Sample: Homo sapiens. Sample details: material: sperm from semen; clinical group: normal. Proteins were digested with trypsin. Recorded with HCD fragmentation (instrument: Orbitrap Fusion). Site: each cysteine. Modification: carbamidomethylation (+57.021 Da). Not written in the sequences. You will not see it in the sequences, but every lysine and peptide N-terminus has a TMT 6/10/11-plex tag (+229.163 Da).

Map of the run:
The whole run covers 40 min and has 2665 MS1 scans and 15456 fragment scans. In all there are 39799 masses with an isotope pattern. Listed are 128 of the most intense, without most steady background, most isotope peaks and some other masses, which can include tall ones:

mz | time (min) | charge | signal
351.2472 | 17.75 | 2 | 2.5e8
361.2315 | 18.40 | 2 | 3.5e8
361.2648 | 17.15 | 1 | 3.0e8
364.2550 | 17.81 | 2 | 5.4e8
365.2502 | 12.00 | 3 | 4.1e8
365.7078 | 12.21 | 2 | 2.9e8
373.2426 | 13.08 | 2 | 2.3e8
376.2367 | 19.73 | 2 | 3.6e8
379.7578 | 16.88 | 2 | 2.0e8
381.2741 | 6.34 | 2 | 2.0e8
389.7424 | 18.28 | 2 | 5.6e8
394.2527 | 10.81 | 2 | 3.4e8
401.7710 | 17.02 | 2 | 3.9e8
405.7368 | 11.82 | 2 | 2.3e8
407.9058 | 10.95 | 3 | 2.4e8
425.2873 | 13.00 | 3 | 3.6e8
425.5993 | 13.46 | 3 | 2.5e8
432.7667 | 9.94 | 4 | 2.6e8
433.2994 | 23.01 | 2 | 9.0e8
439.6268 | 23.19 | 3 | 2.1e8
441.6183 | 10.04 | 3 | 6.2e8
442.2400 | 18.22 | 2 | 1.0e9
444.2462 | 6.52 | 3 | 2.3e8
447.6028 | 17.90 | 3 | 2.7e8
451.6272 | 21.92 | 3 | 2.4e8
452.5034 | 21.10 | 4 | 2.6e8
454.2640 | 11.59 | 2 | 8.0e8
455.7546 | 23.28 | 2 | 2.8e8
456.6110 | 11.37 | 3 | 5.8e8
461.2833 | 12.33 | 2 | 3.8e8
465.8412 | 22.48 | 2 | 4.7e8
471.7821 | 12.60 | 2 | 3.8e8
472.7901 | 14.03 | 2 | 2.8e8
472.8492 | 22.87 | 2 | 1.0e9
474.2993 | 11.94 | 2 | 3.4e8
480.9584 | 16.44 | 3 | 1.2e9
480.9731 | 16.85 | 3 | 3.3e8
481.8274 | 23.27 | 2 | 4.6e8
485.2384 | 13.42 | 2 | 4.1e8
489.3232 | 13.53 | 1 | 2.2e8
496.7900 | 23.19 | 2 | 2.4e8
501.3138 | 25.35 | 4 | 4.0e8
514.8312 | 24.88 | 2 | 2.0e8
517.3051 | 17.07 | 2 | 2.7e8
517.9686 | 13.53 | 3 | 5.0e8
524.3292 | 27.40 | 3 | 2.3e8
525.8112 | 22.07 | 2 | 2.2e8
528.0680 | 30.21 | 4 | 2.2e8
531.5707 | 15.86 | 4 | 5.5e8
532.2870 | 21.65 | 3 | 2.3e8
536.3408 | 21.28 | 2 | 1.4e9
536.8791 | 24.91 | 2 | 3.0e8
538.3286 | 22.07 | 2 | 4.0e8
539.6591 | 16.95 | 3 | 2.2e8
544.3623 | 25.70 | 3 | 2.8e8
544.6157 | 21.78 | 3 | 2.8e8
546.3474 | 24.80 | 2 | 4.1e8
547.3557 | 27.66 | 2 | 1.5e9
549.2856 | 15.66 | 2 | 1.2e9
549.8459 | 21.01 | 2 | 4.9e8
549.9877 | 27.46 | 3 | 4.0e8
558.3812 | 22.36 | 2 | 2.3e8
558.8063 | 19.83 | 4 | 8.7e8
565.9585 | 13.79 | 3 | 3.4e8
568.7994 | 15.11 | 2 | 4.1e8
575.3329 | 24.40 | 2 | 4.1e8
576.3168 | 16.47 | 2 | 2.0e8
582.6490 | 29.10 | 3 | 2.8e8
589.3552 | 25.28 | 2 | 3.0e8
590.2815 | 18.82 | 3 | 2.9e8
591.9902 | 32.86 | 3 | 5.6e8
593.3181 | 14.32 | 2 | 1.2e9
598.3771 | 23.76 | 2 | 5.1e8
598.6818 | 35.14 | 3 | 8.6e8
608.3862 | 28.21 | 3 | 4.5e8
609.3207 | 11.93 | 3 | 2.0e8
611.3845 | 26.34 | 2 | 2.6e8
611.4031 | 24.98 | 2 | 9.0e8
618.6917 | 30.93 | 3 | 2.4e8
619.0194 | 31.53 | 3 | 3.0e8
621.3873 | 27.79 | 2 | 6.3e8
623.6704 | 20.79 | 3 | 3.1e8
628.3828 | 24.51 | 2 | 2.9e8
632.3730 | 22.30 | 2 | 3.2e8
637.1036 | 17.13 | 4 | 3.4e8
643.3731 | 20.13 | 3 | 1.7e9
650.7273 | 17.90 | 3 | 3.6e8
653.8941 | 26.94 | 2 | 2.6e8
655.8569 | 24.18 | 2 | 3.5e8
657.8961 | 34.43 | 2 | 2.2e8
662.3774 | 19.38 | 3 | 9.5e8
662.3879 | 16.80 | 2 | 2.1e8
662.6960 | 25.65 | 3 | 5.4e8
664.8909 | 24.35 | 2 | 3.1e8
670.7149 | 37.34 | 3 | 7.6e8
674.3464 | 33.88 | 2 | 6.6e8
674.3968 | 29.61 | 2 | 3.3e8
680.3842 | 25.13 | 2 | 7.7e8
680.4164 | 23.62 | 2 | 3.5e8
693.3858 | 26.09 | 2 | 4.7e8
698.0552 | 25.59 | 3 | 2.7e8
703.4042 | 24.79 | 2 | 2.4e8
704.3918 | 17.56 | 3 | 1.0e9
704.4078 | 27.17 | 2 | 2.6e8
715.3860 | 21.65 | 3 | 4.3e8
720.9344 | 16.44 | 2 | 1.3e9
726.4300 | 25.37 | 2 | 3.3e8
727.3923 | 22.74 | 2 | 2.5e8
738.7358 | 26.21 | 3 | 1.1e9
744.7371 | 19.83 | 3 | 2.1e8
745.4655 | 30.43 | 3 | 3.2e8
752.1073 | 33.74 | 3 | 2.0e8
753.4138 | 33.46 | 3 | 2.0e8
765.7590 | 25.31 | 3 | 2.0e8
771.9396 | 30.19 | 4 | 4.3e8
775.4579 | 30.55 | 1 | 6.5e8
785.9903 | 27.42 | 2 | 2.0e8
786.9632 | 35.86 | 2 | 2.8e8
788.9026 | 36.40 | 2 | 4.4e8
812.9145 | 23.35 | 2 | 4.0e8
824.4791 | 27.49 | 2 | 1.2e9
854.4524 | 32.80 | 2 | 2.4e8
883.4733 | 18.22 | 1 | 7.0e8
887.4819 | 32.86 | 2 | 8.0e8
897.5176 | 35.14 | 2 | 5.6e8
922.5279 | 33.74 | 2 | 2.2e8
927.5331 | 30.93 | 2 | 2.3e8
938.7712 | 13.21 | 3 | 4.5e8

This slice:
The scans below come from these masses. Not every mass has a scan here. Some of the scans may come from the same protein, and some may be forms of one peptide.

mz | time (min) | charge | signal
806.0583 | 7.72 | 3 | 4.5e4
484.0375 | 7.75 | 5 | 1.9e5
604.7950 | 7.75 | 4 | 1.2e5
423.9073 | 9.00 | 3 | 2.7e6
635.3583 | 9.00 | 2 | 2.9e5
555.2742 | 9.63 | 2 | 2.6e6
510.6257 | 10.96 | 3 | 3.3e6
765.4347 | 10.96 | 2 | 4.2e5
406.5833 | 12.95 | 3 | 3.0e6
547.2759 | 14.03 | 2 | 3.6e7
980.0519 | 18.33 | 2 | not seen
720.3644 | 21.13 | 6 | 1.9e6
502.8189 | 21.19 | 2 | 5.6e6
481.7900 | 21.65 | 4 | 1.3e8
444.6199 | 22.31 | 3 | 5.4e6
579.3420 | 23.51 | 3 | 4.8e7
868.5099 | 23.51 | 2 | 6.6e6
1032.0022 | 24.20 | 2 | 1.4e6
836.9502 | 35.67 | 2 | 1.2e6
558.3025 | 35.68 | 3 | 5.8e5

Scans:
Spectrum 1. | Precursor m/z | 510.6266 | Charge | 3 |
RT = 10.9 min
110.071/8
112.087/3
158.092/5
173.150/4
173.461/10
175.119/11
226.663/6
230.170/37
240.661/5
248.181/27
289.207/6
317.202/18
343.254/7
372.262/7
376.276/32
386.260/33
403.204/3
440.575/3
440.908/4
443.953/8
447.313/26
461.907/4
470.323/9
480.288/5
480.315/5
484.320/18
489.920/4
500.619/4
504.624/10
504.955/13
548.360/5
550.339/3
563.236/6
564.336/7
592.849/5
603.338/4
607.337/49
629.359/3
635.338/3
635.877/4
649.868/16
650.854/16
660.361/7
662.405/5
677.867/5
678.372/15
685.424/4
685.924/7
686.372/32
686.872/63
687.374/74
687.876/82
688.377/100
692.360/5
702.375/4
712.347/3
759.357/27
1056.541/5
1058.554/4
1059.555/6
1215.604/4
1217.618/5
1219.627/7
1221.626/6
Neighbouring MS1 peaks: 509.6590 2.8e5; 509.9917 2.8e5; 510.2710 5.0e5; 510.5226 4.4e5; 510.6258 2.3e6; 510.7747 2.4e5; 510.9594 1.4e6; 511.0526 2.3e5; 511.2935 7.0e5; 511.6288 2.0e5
Labelled peaks: y1 +R = 175.119, y4 +GNG = 403.204, y5 +C = 563.236, y7 +PV = 759.357, y9++ +PK = 607.337, b1 +S = 317.202, b3++ +PK = 386.260, b5++ +PV = 484.320, b6++ +C = 564.336, b7++ +G = 592.849, b8++ +N = 649.868, y1-NH3 = 158.092, a1 = 289.207, prec-H2O+++ = 504.624, prec-NH3+++ = 504.955, immonium R-NH3 = 112.087, intact tag = 230.170
Assignment: SPKPVCGNGR
Match confidence: confident
Other possibilities: none in contention
From: Disintegrin and metalloproteinase domain-containing protein 32 (ADAM32, Q8TC27)

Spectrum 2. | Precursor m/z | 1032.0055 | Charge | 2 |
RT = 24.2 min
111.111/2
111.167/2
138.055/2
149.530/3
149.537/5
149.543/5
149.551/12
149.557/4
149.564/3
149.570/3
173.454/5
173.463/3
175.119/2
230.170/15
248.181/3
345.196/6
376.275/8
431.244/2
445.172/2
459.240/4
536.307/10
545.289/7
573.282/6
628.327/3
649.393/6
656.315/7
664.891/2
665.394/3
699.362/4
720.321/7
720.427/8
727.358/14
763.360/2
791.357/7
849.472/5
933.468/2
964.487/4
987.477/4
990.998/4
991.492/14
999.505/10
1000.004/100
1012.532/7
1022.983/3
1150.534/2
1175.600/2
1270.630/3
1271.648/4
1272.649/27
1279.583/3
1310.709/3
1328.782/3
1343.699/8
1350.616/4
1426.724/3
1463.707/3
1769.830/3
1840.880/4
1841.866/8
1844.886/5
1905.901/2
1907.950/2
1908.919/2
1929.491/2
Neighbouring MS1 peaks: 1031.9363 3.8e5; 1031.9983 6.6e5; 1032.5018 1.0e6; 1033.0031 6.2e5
Labelled peaks: y1 +K = 376.275, y2 +C = 536.307, y3 +L = 649.393, y4 +A = 720.427, y5 +E = 849.472, y6 +Y = 1012.532, y7 +Y = 1175.600, y8 +P = 1272.649, y9 +A = 1343.699, b1 +D = 345.196, b2 +N = 459.240, b3 +N = 573.282, b4 +M[Oxidation] = 720.321, b5 +A = 791.357, y10-CH4SO = 1426.724, b5-CH4SO = 727.358, b7-CH4SO = 987.477, b8-CH4SO = 1150.534, b9-CH4SO = 1279.583, b10-CH4SO = 1350.616, b11-CH4SO = 1463.707, a2 = 431.244, a3 = 545.289, a5 = 763.360, prec-CH4SO++ = 1000.004, intact tag = 230.170
Assignment: DNNM[Oxidation]APYYEALCK
Match confidence: confident
Other possibilities: none in contention
From: 26S proteasome non-ATPase regulatory subunit 6 (PSMD6, Q15008)

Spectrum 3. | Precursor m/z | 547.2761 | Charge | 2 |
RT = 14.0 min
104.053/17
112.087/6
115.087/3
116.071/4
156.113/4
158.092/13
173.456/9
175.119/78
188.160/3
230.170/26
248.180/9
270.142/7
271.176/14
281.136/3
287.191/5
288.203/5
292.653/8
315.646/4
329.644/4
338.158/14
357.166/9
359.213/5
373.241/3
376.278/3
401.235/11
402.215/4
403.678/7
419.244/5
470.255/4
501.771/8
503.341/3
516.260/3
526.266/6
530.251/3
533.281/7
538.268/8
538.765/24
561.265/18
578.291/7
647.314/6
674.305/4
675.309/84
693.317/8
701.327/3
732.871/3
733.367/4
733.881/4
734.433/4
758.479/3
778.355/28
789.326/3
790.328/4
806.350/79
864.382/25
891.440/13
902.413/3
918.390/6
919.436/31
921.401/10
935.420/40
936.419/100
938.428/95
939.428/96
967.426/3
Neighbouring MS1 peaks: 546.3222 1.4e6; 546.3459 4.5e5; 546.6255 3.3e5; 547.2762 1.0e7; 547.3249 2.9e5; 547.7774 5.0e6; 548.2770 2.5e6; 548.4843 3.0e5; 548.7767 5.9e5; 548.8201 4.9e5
Labelled peaks: y1 +R = 175.119, y2 +L = 288.203, y3 +M = 419.244, y5 +CN = 693.317, b1 +G = 287.191, b2 +N = 401.235, b3 +C = 561.265, b4 +N = 675.309, b5 +M = 806.350, b6 +L = 919.436, y1-NH3 = 158.092, y2-NH3 = 271.176, y3-NH3 = 402.215, y4-NH3 = 516.260, y6-NH3 = 790.328, b5-NH3 = 789.326, b6-NH3 = 902.413, a2 = 373.241, a4 = 647.314, a5 = 778.355, a6 = 891.440, prec-H2O++ = 538.268, prec-NH3++ = 538.765, immonium M = 104.053, immonium R-NH3 = 112.087, intact tag = 230.170
Assignment: GNCNMLR
Match confidence: confident
Other possibilities: none in contention
From: F-actin-capping protein subunit alpha-3 (CAPZA3, Q96KX2)

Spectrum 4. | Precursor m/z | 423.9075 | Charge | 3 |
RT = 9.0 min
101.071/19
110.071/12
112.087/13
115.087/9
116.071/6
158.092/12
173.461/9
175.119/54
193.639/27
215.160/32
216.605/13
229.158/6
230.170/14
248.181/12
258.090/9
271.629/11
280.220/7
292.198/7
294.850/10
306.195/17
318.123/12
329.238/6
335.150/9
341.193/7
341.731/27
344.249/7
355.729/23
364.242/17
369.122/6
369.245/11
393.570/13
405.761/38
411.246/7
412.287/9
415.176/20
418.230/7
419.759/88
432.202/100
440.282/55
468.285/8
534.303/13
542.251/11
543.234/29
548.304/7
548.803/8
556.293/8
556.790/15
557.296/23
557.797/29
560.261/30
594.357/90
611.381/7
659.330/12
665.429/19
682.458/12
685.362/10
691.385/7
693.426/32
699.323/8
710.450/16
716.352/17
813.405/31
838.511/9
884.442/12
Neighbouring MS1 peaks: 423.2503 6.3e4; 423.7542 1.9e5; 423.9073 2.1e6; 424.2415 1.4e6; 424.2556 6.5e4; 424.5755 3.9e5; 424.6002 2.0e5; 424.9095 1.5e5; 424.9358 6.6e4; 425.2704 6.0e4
Labelled peaks: y1 +R = 175.119, y2 +C = 335.150, y3 +P = 432.202, y3++ = 216.605, y4 +Q = 560.261, y5 +V = 659.330, y6 +G = 716.352, y7 +P = 813.405, y8 +A = 884.442, b1++ +R = 193.639, b2++ +A = 229.158, b4 +PG = 611.381, b4++ = 306.195, b5 +V = 710.450, b5++ = 355.729, b6 +Q = 838.511, b6++ = 419.759, b7++ +P = 468.285, b8++ +C = 548.304, y1-NH3 = 158.092, y2-NH3 = 318.123, y3-NH3 = 415.176, y4-H2O = 542.251, y4-NH3 = 543.234, y6-NH3 = 699.323, b2-NH3 = 440.282, b4-NH3 = 594.357, b5-NH3 = 693.426, b6-NH3++ = 411.246, a5 = 682.458, prec-NH3+++ = 418.230, internal-PC = 258.090, immonium Q = 101.071, immonium R-NH3 = 112.087, intact tag = 230.170, b8++ 13C = 548.803
Assignment: RAPGVQPCR
Match confidence: confident
Other possibilities: none in contention
From: Small kinetochore-associated protein (KNSTRN, Q9Y448)

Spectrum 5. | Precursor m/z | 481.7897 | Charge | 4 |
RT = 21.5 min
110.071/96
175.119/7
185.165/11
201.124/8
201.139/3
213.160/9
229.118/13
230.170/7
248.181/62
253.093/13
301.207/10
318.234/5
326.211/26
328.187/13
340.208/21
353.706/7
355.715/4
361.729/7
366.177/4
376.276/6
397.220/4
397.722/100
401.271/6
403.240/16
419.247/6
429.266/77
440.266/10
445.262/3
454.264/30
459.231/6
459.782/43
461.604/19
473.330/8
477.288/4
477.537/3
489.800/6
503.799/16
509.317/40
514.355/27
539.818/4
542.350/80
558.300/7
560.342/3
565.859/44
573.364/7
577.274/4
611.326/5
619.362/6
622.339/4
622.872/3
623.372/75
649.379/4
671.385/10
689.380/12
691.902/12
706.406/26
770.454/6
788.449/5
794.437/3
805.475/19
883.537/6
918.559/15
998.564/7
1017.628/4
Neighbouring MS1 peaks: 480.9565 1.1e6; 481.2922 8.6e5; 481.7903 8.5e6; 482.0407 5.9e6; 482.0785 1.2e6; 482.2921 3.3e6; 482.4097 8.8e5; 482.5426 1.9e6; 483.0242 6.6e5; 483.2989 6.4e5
Labelled peaks: none made
Assignment: unassigned

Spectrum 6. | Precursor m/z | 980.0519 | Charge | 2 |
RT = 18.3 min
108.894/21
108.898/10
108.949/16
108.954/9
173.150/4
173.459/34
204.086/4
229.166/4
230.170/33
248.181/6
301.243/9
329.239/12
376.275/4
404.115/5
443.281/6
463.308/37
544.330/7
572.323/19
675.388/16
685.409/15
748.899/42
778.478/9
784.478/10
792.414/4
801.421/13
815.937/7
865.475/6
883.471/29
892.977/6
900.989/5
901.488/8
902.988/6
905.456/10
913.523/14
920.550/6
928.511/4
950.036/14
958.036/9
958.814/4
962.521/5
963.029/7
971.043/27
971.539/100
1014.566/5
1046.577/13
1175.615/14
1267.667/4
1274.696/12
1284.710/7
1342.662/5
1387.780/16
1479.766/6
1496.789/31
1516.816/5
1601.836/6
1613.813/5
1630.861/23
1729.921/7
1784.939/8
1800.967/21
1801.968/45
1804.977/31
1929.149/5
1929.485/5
Labelled peaks: y1 +K = 376.275, y2 +S = 463.308, y4 +PD = 675.388, y7 +TNR = 1046.577, y8 +E = 1175.615, y9 +V = 1274.696, y10 +I = 1387.780, y11 +E = 1516.816, y12 +N = 1630.861, y12++ = 815.937, b1 +V = 329.239, b2 +N = 443.281, b3 +E = 572.323, b4 +I = 685.409, b5 +V = 784.478, b6 +E = 913.523, b7 +T = 1014.566, b9 +NR = 1284.710, b11 +PD = 1496.789, b11++ = 748.899, b12++ +S = 792.414, y6-NH3 = 928.511, b11-NH3 = 1479.766, a1 = 301.243, a3 = 544.330, prec-H2O++ = 971.043, prec-NH3++ = 971.539, intact tag = 230.170
Assignment: VNEIVETNRPDSK
Match confidence: confident
Other possibilities: none in contention
From: 26S proteasome non-ATPase regulatory subunit 6 (PSMD6, Q15008)

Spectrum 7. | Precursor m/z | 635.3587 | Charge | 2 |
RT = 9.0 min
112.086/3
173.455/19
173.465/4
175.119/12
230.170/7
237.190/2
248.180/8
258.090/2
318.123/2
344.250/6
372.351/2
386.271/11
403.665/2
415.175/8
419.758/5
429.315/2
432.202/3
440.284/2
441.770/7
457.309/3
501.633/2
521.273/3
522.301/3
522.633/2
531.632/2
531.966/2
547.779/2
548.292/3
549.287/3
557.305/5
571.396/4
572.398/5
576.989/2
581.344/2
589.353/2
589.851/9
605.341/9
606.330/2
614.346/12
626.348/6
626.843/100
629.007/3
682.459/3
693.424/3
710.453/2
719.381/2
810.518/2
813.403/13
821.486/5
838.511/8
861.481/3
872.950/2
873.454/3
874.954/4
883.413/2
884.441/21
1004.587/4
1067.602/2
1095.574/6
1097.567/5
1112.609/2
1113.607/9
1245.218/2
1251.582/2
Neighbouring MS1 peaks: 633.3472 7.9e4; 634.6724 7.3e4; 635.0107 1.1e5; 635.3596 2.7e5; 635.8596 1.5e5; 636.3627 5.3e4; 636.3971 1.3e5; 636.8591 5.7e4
The same neutral mass as scan 4, at another charge and at about the same time. Recurring here: that scan's b5, b6, b6++, y1, y3, y7 and y8.
Labelled peaks: y1 +R = 175.119, y3 +PC = 432.202, y7 = 813.403, y8 +A = 884.441, b1 +R = 386.271, b2 +A = 457.309, b5 +PGV = 710.453, b6 +Q = 838.511, b6++ = 419.758, y2-NH3 = 318.123, y3-NH3 = 415.175, b2-NH3 = 440.284, b5-NH3 = 693.424, b6-NH3 = 821.486, a2 = 429.315, a5 = 682.459, a6 = 810.518, prec-H2O++ = 626.348, prec-NH3++ = 626.843, internal-PC = 258.090, immonium R-NH3 = 112.086, intact tag = 230.170
Assignment: RAPGVQPCR
Match confidence: probable
Other possibilities: none in contention
From: Small kinetochore-associated protein (KNSTRN, Q9Y448)

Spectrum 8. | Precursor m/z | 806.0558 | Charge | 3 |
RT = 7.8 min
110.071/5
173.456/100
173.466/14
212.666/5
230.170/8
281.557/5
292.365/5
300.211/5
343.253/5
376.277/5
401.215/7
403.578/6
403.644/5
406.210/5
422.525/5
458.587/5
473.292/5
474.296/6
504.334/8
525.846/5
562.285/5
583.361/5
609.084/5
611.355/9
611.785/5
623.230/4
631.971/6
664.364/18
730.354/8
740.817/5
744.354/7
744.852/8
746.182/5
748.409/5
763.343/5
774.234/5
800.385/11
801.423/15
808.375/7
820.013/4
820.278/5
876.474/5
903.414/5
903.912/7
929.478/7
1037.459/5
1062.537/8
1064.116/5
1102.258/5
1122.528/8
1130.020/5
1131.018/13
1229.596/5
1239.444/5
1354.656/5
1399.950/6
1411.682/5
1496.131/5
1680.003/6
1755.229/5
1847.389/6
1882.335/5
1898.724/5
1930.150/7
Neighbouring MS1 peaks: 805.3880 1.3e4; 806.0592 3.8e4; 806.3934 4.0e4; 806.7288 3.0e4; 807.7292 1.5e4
Labelled peaks: y1 +K = 376.277, y2 +Q = 504.334, y3 +C = 664.364, y4 +H = 801.423, y4++ = 401.215, y5 +Q = 929.478, y7++ +GH = 562.285, y13++ = 903.414, y15++ +MH = 1037.459, b1 +L = 343.253, b2 +M = 474.296, b3 +H = 611.355, b4 +H = 748.409, b5 +Q = 876.474, b7 +GE = 1062.537, b8++ +C = 611.785, b11++ +AGH = 744.354, b12++ +Q = 808.375, a3 = 583.361, prec-NH3+++ = 800.385, immonium H = 110.071, intact tag = 230.170, b11++ 13C = 744.852, y13++ 13C = 903.912
Assignment: LMHHQGECAGHQHCQK
Match confidence: confident
Other possibilities: none in contention
From: F-actin-capping protein subunit alpha-3 (CAPZA3, Q96KX2)

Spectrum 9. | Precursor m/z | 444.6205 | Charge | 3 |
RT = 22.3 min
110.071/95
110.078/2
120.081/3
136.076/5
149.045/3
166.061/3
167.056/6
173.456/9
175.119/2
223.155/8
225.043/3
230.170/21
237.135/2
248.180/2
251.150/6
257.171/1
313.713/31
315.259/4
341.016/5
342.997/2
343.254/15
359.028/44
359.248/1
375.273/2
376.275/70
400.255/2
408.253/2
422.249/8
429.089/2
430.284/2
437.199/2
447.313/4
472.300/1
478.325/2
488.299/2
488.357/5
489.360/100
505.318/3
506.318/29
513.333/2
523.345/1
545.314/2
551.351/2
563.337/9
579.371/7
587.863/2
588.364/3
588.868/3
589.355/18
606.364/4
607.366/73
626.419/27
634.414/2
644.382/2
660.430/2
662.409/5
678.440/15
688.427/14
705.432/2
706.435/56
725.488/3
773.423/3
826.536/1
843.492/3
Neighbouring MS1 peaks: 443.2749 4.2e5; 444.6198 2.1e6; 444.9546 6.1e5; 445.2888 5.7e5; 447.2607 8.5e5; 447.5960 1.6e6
Labelled peaks: y1 +K = 376.275, y2 +L = 489.360, y3 +H = 626.419, y3++ = 313.713, y4 +V = 725.488, y5 +T = 826.536, b1 +L = 343.254, b2 +Y = 506.318, b3 +T = 607.366, b4 +V = 706.435, b5 +H = 843.492, b5++ = 422.249, y1-NH3 = 359.248, b3-H2O = 589.355, b4-H2O = 688.427, a1 = 315.259, a2 = 478.325, a3 = 579.371, a4 = 678.440, internal-HL-CO = 223.155, internal-VH = 237.135, internal-HL = 251.150, immonium H = 110.071, immonium Y = 136.076, intact tag = 230.170
Assignment: LYTVHLK
Match confidence: confident
Other possibilities: none in contention
From: Disintegrin and metalloproteinase domain-containing protein 32 (ADAM32, Q8TC27)

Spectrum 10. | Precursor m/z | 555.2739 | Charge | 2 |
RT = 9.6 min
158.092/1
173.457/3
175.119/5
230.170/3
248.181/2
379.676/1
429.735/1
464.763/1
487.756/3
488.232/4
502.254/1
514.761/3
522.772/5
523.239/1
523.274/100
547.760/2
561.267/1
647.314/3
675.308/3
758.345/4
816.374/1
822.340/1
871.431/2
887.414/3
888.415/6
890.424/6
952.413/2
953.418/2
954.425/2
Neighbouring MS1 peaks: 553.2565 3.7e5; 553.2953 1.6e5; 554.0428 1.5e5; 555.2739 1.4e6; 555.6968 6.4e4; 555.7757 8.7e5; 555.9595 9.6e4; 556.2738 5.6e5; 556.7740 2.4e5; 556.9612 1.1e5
Relative to scan 3, the neutral mass is about 16.00 Da heavier. Shared peaks include that scan's b3, b4 and y1. Shifted by that mass: scan 3's b5 to 822.340.
Labelled peaks: y1 +R = 175.119, b3 +GNC = 561.267, b4 +N = 675.308, b5 +M[Oxidation] = 822.340, y1-NH3 = 158.092, b5-CH4SO = 758.345, b6-CH4SO = 871.431, a4 = 647.314, prec-CH4SO++ = 523.274, intact tag = 230.170
Assignment: GNCNM[Oxidation]LR
Match confidence: probable
Other possibilities: none in contention
From: F-actin-capping protein subunit alpha-3 (CAPZA3, Q96KX2)

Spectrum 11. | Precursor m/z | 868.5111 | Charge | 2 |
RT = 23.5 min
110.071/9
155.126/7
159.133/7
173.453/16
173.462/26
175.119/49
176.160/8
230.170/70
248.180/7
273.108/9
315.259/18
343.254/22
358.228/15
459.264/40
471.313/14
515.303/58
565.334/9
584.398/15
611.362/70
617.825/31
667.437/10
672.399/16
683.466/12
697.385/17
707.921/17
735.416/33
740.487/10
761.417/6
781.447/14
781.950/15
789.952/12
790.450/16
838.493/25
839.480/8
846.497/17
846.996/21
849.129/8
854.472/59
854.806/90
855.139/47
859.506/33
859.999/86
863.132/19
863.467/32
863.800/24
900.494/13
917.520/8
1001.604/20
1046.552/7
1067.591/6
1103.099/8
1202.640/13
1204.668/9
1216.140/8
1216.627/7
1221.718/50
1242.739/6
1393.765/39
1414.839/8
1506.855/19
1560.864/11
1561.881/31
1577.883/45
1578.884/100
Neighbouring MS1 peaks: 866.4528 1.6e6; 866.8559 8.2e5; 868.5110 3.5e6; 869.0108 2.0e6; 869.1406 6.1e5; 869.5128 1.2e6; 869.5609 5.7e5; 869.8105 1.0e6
Labelled peaks: y1 +R = 175.119, y7 = 735.416, y9 +KE = 1221.718, y9++ = 611.362, y11 +GD = 1393.765, y11++ = 697.385, b1 +I = 343.254, b3 +GD = 515.303, b5 +KE = 1001.604, b7++ +GA = 565.334, b8 +L = 1242.739, b9++ +T = 672.399, b10 +A = 1414.839, b10++ = 707.921, b11++ +F = 781.447, a1 = 315.259, prec-H2O++ = 859.506, prec-NH3++ = 859.999, intact tag = 230.170, b11++ 13C = 781.950
Assignment: IGDKEGALTAFR
Match confidence: confident
Other possibilities: none in contention
From: 26S proteasome non-ATPase regulatory subunit 6 (PSMD6, Q15008)

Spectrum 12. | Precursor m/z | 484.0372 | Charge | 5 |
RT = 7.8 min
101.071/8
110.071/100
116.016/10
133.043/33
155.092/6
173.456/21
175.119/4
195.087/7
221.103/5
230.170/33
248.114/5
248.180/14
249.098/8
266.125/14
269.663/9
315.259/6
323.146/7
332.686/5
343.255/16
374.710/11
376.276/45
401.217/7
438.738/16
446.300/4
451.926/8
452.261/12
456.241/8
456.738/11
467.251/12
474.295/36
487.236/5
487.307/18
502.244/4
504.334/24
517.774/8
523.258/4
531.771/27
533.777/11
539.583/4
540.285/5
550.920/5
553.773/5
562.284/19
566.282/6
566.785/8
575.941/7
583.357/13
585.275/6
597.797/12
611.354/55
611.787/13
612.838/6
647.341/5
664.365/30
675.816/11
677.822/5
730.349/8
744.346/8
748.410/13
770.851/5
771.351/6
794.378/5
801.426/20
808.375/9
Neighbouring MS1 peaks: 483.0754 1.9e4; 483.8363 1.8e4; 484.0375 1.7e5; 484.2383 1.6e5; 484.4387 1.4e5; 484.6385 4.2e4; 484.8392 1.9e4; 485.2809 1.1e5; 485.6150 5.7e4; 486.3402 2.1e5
The same neutral mass as scan 8, at another charge and at about the same time. The peaks in common include scan 8's b11++, b12++, y1, y2, y3, y4, y4++ and y7++.
Labelled peaks: y1 +K = 376.276, y2 +Q = 504.334, y3 +C = 664.365, y3++ = 332.686, y4 +H = 801.426, y4++ = 401.217, y6++ +HQ = 533.777, y7++ +G = 562.284, y9++ +CA = 677.822, y11++ +GE = 770.851, b1 +L = 343.255, b2 +M = 474.295, b3 +H = 611.354, b4 +H = 748.410, b4++ = 374.710, b5++ +Q = 438.738, b6++ +G = 467.251, b7++ +E = 531.771, b8++ +C = 611.787, b10++ +AG = 675.816, b11++ +H = 744.346, b12++ +Q = 808.375, y2-NH3 = 487.307, y3-NH3 = 647.341, y7-NH3++ = 553.773, b7-NH3++ = 523.258, a1 = 315.259, a2 = 446.300, a3 = 583.357, internal-GH = 195.087, internal-HQ = 266.125, internal-HQG = 323.146, immonium Q = 101.071, immonium H = 110.071, immonium C(cam) = 133.043, intact tag = 230.170, y11++ 13C = 771.351
Assignment: LMHHQGECAGHQHCQK
Match confidence: confident
Other possibilities: none in contention
From: F-actin-capping protein subunit alpha-3 (CAPZA3, Q96KX2)

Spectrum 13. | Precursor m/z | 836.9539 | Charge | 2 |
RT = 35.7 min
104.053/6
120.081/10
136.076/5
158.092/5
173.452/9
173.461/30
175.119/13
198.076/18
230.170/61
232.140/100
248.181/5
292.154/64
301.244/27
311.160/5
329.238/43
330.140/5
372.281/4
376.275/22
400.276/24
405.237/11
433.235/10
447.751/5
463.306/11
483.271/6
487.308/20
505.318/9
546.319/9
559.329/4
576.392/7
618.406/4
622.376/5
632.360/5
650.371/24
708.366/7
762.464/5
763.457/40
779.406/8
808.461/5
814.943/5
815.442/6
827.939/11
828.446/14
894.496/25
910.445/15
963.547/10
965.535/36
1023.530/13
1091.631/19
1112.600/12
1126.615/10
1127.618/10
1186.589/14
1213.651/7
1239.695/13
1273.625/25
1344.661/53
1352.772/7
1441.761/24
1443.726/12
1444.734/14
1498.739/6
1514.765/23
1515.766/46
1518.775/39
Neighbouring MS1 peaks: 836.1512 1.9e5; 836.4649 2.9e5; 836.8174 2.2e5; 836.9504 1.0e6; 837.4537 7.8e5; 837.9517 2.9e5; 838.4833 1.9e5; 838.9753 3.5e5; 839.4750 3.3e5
Labelled peaks: y1 +R = 175.119, y2 +G = 232.140, y6 = 708.366, y7 +A = 779.406, y8 +M = 910.445, y9 +I = 1023.530, y10 +Y = 1186.589, y11 +S = 1273.625, y12 +A = 1344.661, b1 +V = 329.238, b2 +A = 400.276, b3 +S = 487.308, b4 +Y = 650.371, b5 +I = 763.457, b6 +M = 894.496, b7 +A = 965.535, b8 +F = 1112.600, b9 +T = 1213.651, b11 +LD = 1441.761, y1-NH3 = 158.092, y3-NH3 = 330.140, b4-H2O = 632.360, a1 = 301.244, a2 = 372.281, a4 = 622.376, prec-H2O++ = 827.939, immonium M = 104.053, immonium F = 120.081, immonium Y = 136.076, intact tag = 230.170, prec-H2O++ 13C = 828.446
Assignment: VASYIMAFTLDGR
Match confidence: confident
Other possibilities: none in contention
From: Soluble calcium-activated nucleotidase 1 (CANT1, Q8WVQ1)

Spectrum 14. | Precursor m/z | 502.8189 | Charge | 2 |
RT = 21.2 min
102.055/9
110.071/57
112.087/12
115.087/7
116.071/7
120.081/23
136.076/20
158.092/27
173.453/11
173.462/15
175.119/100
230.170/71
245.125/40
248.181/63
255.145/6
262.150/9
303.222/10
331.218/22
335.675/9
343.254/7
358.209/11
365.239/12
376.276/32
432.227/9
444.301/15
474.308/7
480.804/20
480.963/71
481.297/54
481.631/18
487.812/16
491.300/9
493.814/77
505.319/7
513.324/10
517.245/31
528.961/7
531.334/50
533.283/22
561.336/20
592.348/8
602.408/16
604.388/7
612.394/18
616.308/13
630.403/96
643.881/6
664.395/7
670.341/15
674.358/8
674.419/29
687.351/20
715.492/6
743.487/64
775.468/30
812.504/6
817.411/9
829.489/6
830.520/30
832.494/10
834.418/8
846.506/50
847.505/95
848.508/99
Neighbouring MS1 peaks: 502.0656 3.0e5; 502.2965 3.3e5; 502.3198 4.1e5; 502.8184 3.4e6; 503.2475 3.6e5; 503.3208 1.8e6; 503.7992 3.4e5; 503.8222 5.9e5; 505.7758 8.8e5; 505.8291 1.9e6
Labelled peaks: y1 +R = 175.119, y2 +S = 262.150, y4 +VL = 474.308, y5 +S = 561.336, y6 +L = 674.419, b1 +T = 331.218, b2 +L = 444.301, b3 +S = 531.334, b4 +V = 630.403, b5 +L = 743.487, b6 +S = 830.520, y1-NH3 = 158.092, y2-NH3 = 245.125, y3-NH3 = 358.209, b3-H2O = 513.324, b4-H2O = 612.394, b6-H2O = 812.504, a1 = 303.222, a4 = 602.408, a5 = 715.492, prec-H2O++ = 493.814, immonium R-NH3 = 112.087, intact tag = 230.170
Assignment: TLSVLSR
Match confidence: confident
Other possibilities: none in contention
From: F-actin-capping protein subunit alpha-3 (CAPZA3, Q96KX2) (or a close relative)

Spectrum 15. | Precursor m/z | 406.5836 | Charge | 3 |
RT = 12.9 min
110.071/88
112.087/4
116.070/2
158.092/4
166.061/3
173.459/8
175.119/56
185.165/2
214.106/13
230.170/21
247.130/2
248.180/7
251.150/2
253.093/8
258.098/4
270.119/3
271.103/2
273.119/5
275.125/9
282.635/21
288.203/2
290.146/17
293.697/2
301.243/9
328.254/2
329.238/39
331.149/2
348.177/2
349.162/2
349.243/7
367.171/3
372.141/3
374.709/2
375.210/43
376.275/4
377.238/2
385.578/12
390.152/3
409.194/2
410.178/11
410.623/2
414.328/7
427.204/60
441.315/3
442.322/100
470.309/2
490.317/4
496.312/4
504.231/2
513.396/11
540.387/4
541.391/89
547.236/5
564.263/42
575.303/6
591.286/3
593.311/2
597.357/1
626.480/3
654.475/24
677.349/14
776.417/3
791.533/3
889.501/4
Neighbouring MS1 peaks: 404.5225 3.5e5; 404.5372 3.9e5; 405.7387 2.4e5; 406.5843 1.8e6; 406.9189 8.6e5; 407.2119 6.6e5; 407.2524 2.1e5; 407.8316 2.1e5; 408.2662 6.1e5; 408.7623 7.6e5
Labelled peaks: y1 +R = 175.119, y2 +D = 290.146, y3 +H = 427.204, y3++ = 214.106, y4 +H = 564.263, y4++ = 282.635, y5 +I = 677.349, y6 +V = 776.417, y7 +L = 889.501, b1 +V = 329.238, b2 +L = 442.322, b3 +V = 541.391, b4 +I = 654.475, b5 +H = 791.533, y1-NH3 = 158.092, y2-NH3 = 273.119, y3-H2O = 409.194, y3-NH3 = 410.178, y4-NH3 = 547.236, a1 = 301.243, a2 = 414.328, a3 = 513.396, a4 = 626.480, internal-HH-CO = 247.130, internal-IH = 251.150, internal-HD = 253.093, internal-HH = 275.125, internal-HHD = 390.152, immonium H = 110.071, immonium R-NH3 = 112.087, intact tag = 230.170
Assignment: VLVIHHDR
Match confidence: confident
Other possibilities: none in contention
From: Tetratricopeptide repeat protein 12 (TTC12, Q9H892)

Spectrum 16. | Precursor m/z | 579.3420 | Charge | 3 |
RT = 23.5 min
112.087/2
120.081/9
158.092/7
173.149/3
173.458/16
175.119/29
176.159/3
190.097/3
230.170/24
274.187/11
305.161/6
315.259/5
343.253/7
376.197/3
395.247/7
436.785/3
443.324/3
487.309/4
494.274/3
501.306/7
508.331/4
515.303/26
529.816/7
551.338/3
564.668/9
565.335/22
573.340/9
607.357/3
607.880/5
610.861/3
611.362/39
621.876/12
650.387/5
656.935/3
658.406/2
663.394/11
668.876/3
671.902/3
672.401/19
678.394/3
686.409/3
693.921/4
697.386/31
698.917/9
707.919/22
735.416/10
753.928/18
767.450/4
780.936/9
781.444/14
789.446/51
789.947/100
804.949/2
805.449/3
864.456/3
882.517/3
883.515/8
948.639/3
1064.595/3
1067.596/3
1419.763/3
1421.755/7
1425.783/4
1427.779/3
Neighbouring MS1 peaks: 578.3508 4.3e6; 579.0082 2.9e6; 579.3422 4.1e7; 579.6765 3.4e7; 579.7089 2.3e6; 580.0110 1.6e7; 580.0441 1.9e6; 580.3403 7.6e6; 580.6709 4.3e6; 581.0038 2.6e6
Same neutral mass as scan 11, in a different charge state and at about the same time. The peaks in common include that scan's b3, b7++, b9++, b10++, y1, y7, y9++ and y11++.
Labelled peaks: y1 +R = 175.119, y4 +TAF = 494.274, y5 +L = 607.357, y6 +A = 678.394, y7 +G = 735.416, y8 +E = 864.456, y9++ +K = 611.362, y10++ +D = 668.876, y11++ +G = 697.386, b1 +I = 343.253, b3 +GD = 515.303, b4++ +K = 436.785, b5++ +E = 501.306, b6++ +G = 529.816, b7++ +A = 565.335, b8++ +L = 621.876, b9++ +T = 672.401, b10++ +A = 707.919, y1-NH3 = 158.092, y2-NH3 = 305.161, y3-NH3 = 376.197, b9-H2O++ = 663.394, b10-H2O++ = 698.917, a1 = 315.259, a3 = 487.309, prec-H2O+++ = 573.340, immonium R-NH3 = 112.087, immonium F = 120.081, intact tag = 230.170
Assignment: IGDKEGALTAFR
Match confidence: confident
Other possibilities: none in contention
From: 26S proteasome non-ATPase regulatory subunit 6 (PSMD6, Q15008)

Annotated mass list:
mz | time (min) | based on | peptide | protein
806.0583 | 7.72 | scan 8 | LMHHQGECAGHQHCQK | CAPZA3
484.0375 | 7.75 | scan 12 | LMHHQGECAGHQHCQK | CAPZA3
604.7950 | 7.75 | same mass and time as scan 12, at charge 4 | LMHHQGECAGHQHCQK | CAPZA3
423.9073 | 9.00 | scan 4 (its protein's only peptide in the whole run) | RAPGVQPCR | KNSTRN (rests on one peptide)
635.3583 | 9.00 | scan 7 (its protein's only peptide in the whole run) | RAPGVQPCR | KNSTRN (rests on one peptide)
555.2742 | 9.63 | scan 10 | GNCNM[Oxidation]LR | CAPZA3
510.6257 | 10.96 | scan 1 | SPKPVCGNGR | ADAM32
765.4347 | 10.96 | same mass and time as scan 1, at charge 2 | SPKPVCGNGR | ADAM32
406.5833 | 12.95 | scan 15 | VLVIHHDR | TTC12
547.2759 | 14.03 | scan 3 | GNCNMLR | CAPZA3
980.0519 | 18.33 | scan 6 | VNEIVETNRPDSK | PSMD6
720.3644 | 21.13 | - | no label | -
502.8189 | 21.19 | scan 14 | TLSVLSR | CAPZA3 (or a close relative)
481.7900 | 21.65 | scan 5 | no label | -
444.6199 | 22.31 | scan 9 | LYTVHLK | ADAM32
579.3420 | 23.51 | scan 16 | IGDKEGALTAFR | PSMD6
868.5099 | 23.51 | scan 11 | IGDKEGALTAFR | PSMD6
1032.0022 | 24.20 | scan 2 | DNNM[Oxidation]APYYEALCK | PSMD6
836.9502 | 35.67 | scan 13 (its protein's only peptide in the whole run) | VASYIMAFTLDGR | CANT1 (rests on one peptide)
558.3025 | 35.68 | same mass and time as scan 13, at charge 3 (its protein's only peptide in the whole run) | VASYIMAFTLDGR | CANT1 (rests on one peptide)

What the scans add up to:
- Scans 1 and 9: 2 peptides of Disintegrin and metalloproteinase domain-containing protein 32 (ADAM32, Q8TC27). These scans cover residues 59-65 and 389-398 of its 787 residues.
- Scans 2, 6, 11 and 16: 3 peptides of 26S proteasome non-ATPase regulatory subunit 6 (PSMD6, Q15008). These scans cover residues 47-59, 114-125 and 350-362 of its 389 residues.
- Scans 3, 8, 10, 12 and 14: 3 peptides of F-actin-capping protein subunit alpha-3 (CAPZA3, Q96KX2). These scans cover residues 2-8, 43-58 and 136-142 of its 299 residues. 1 of the peptides could also come from a close relative.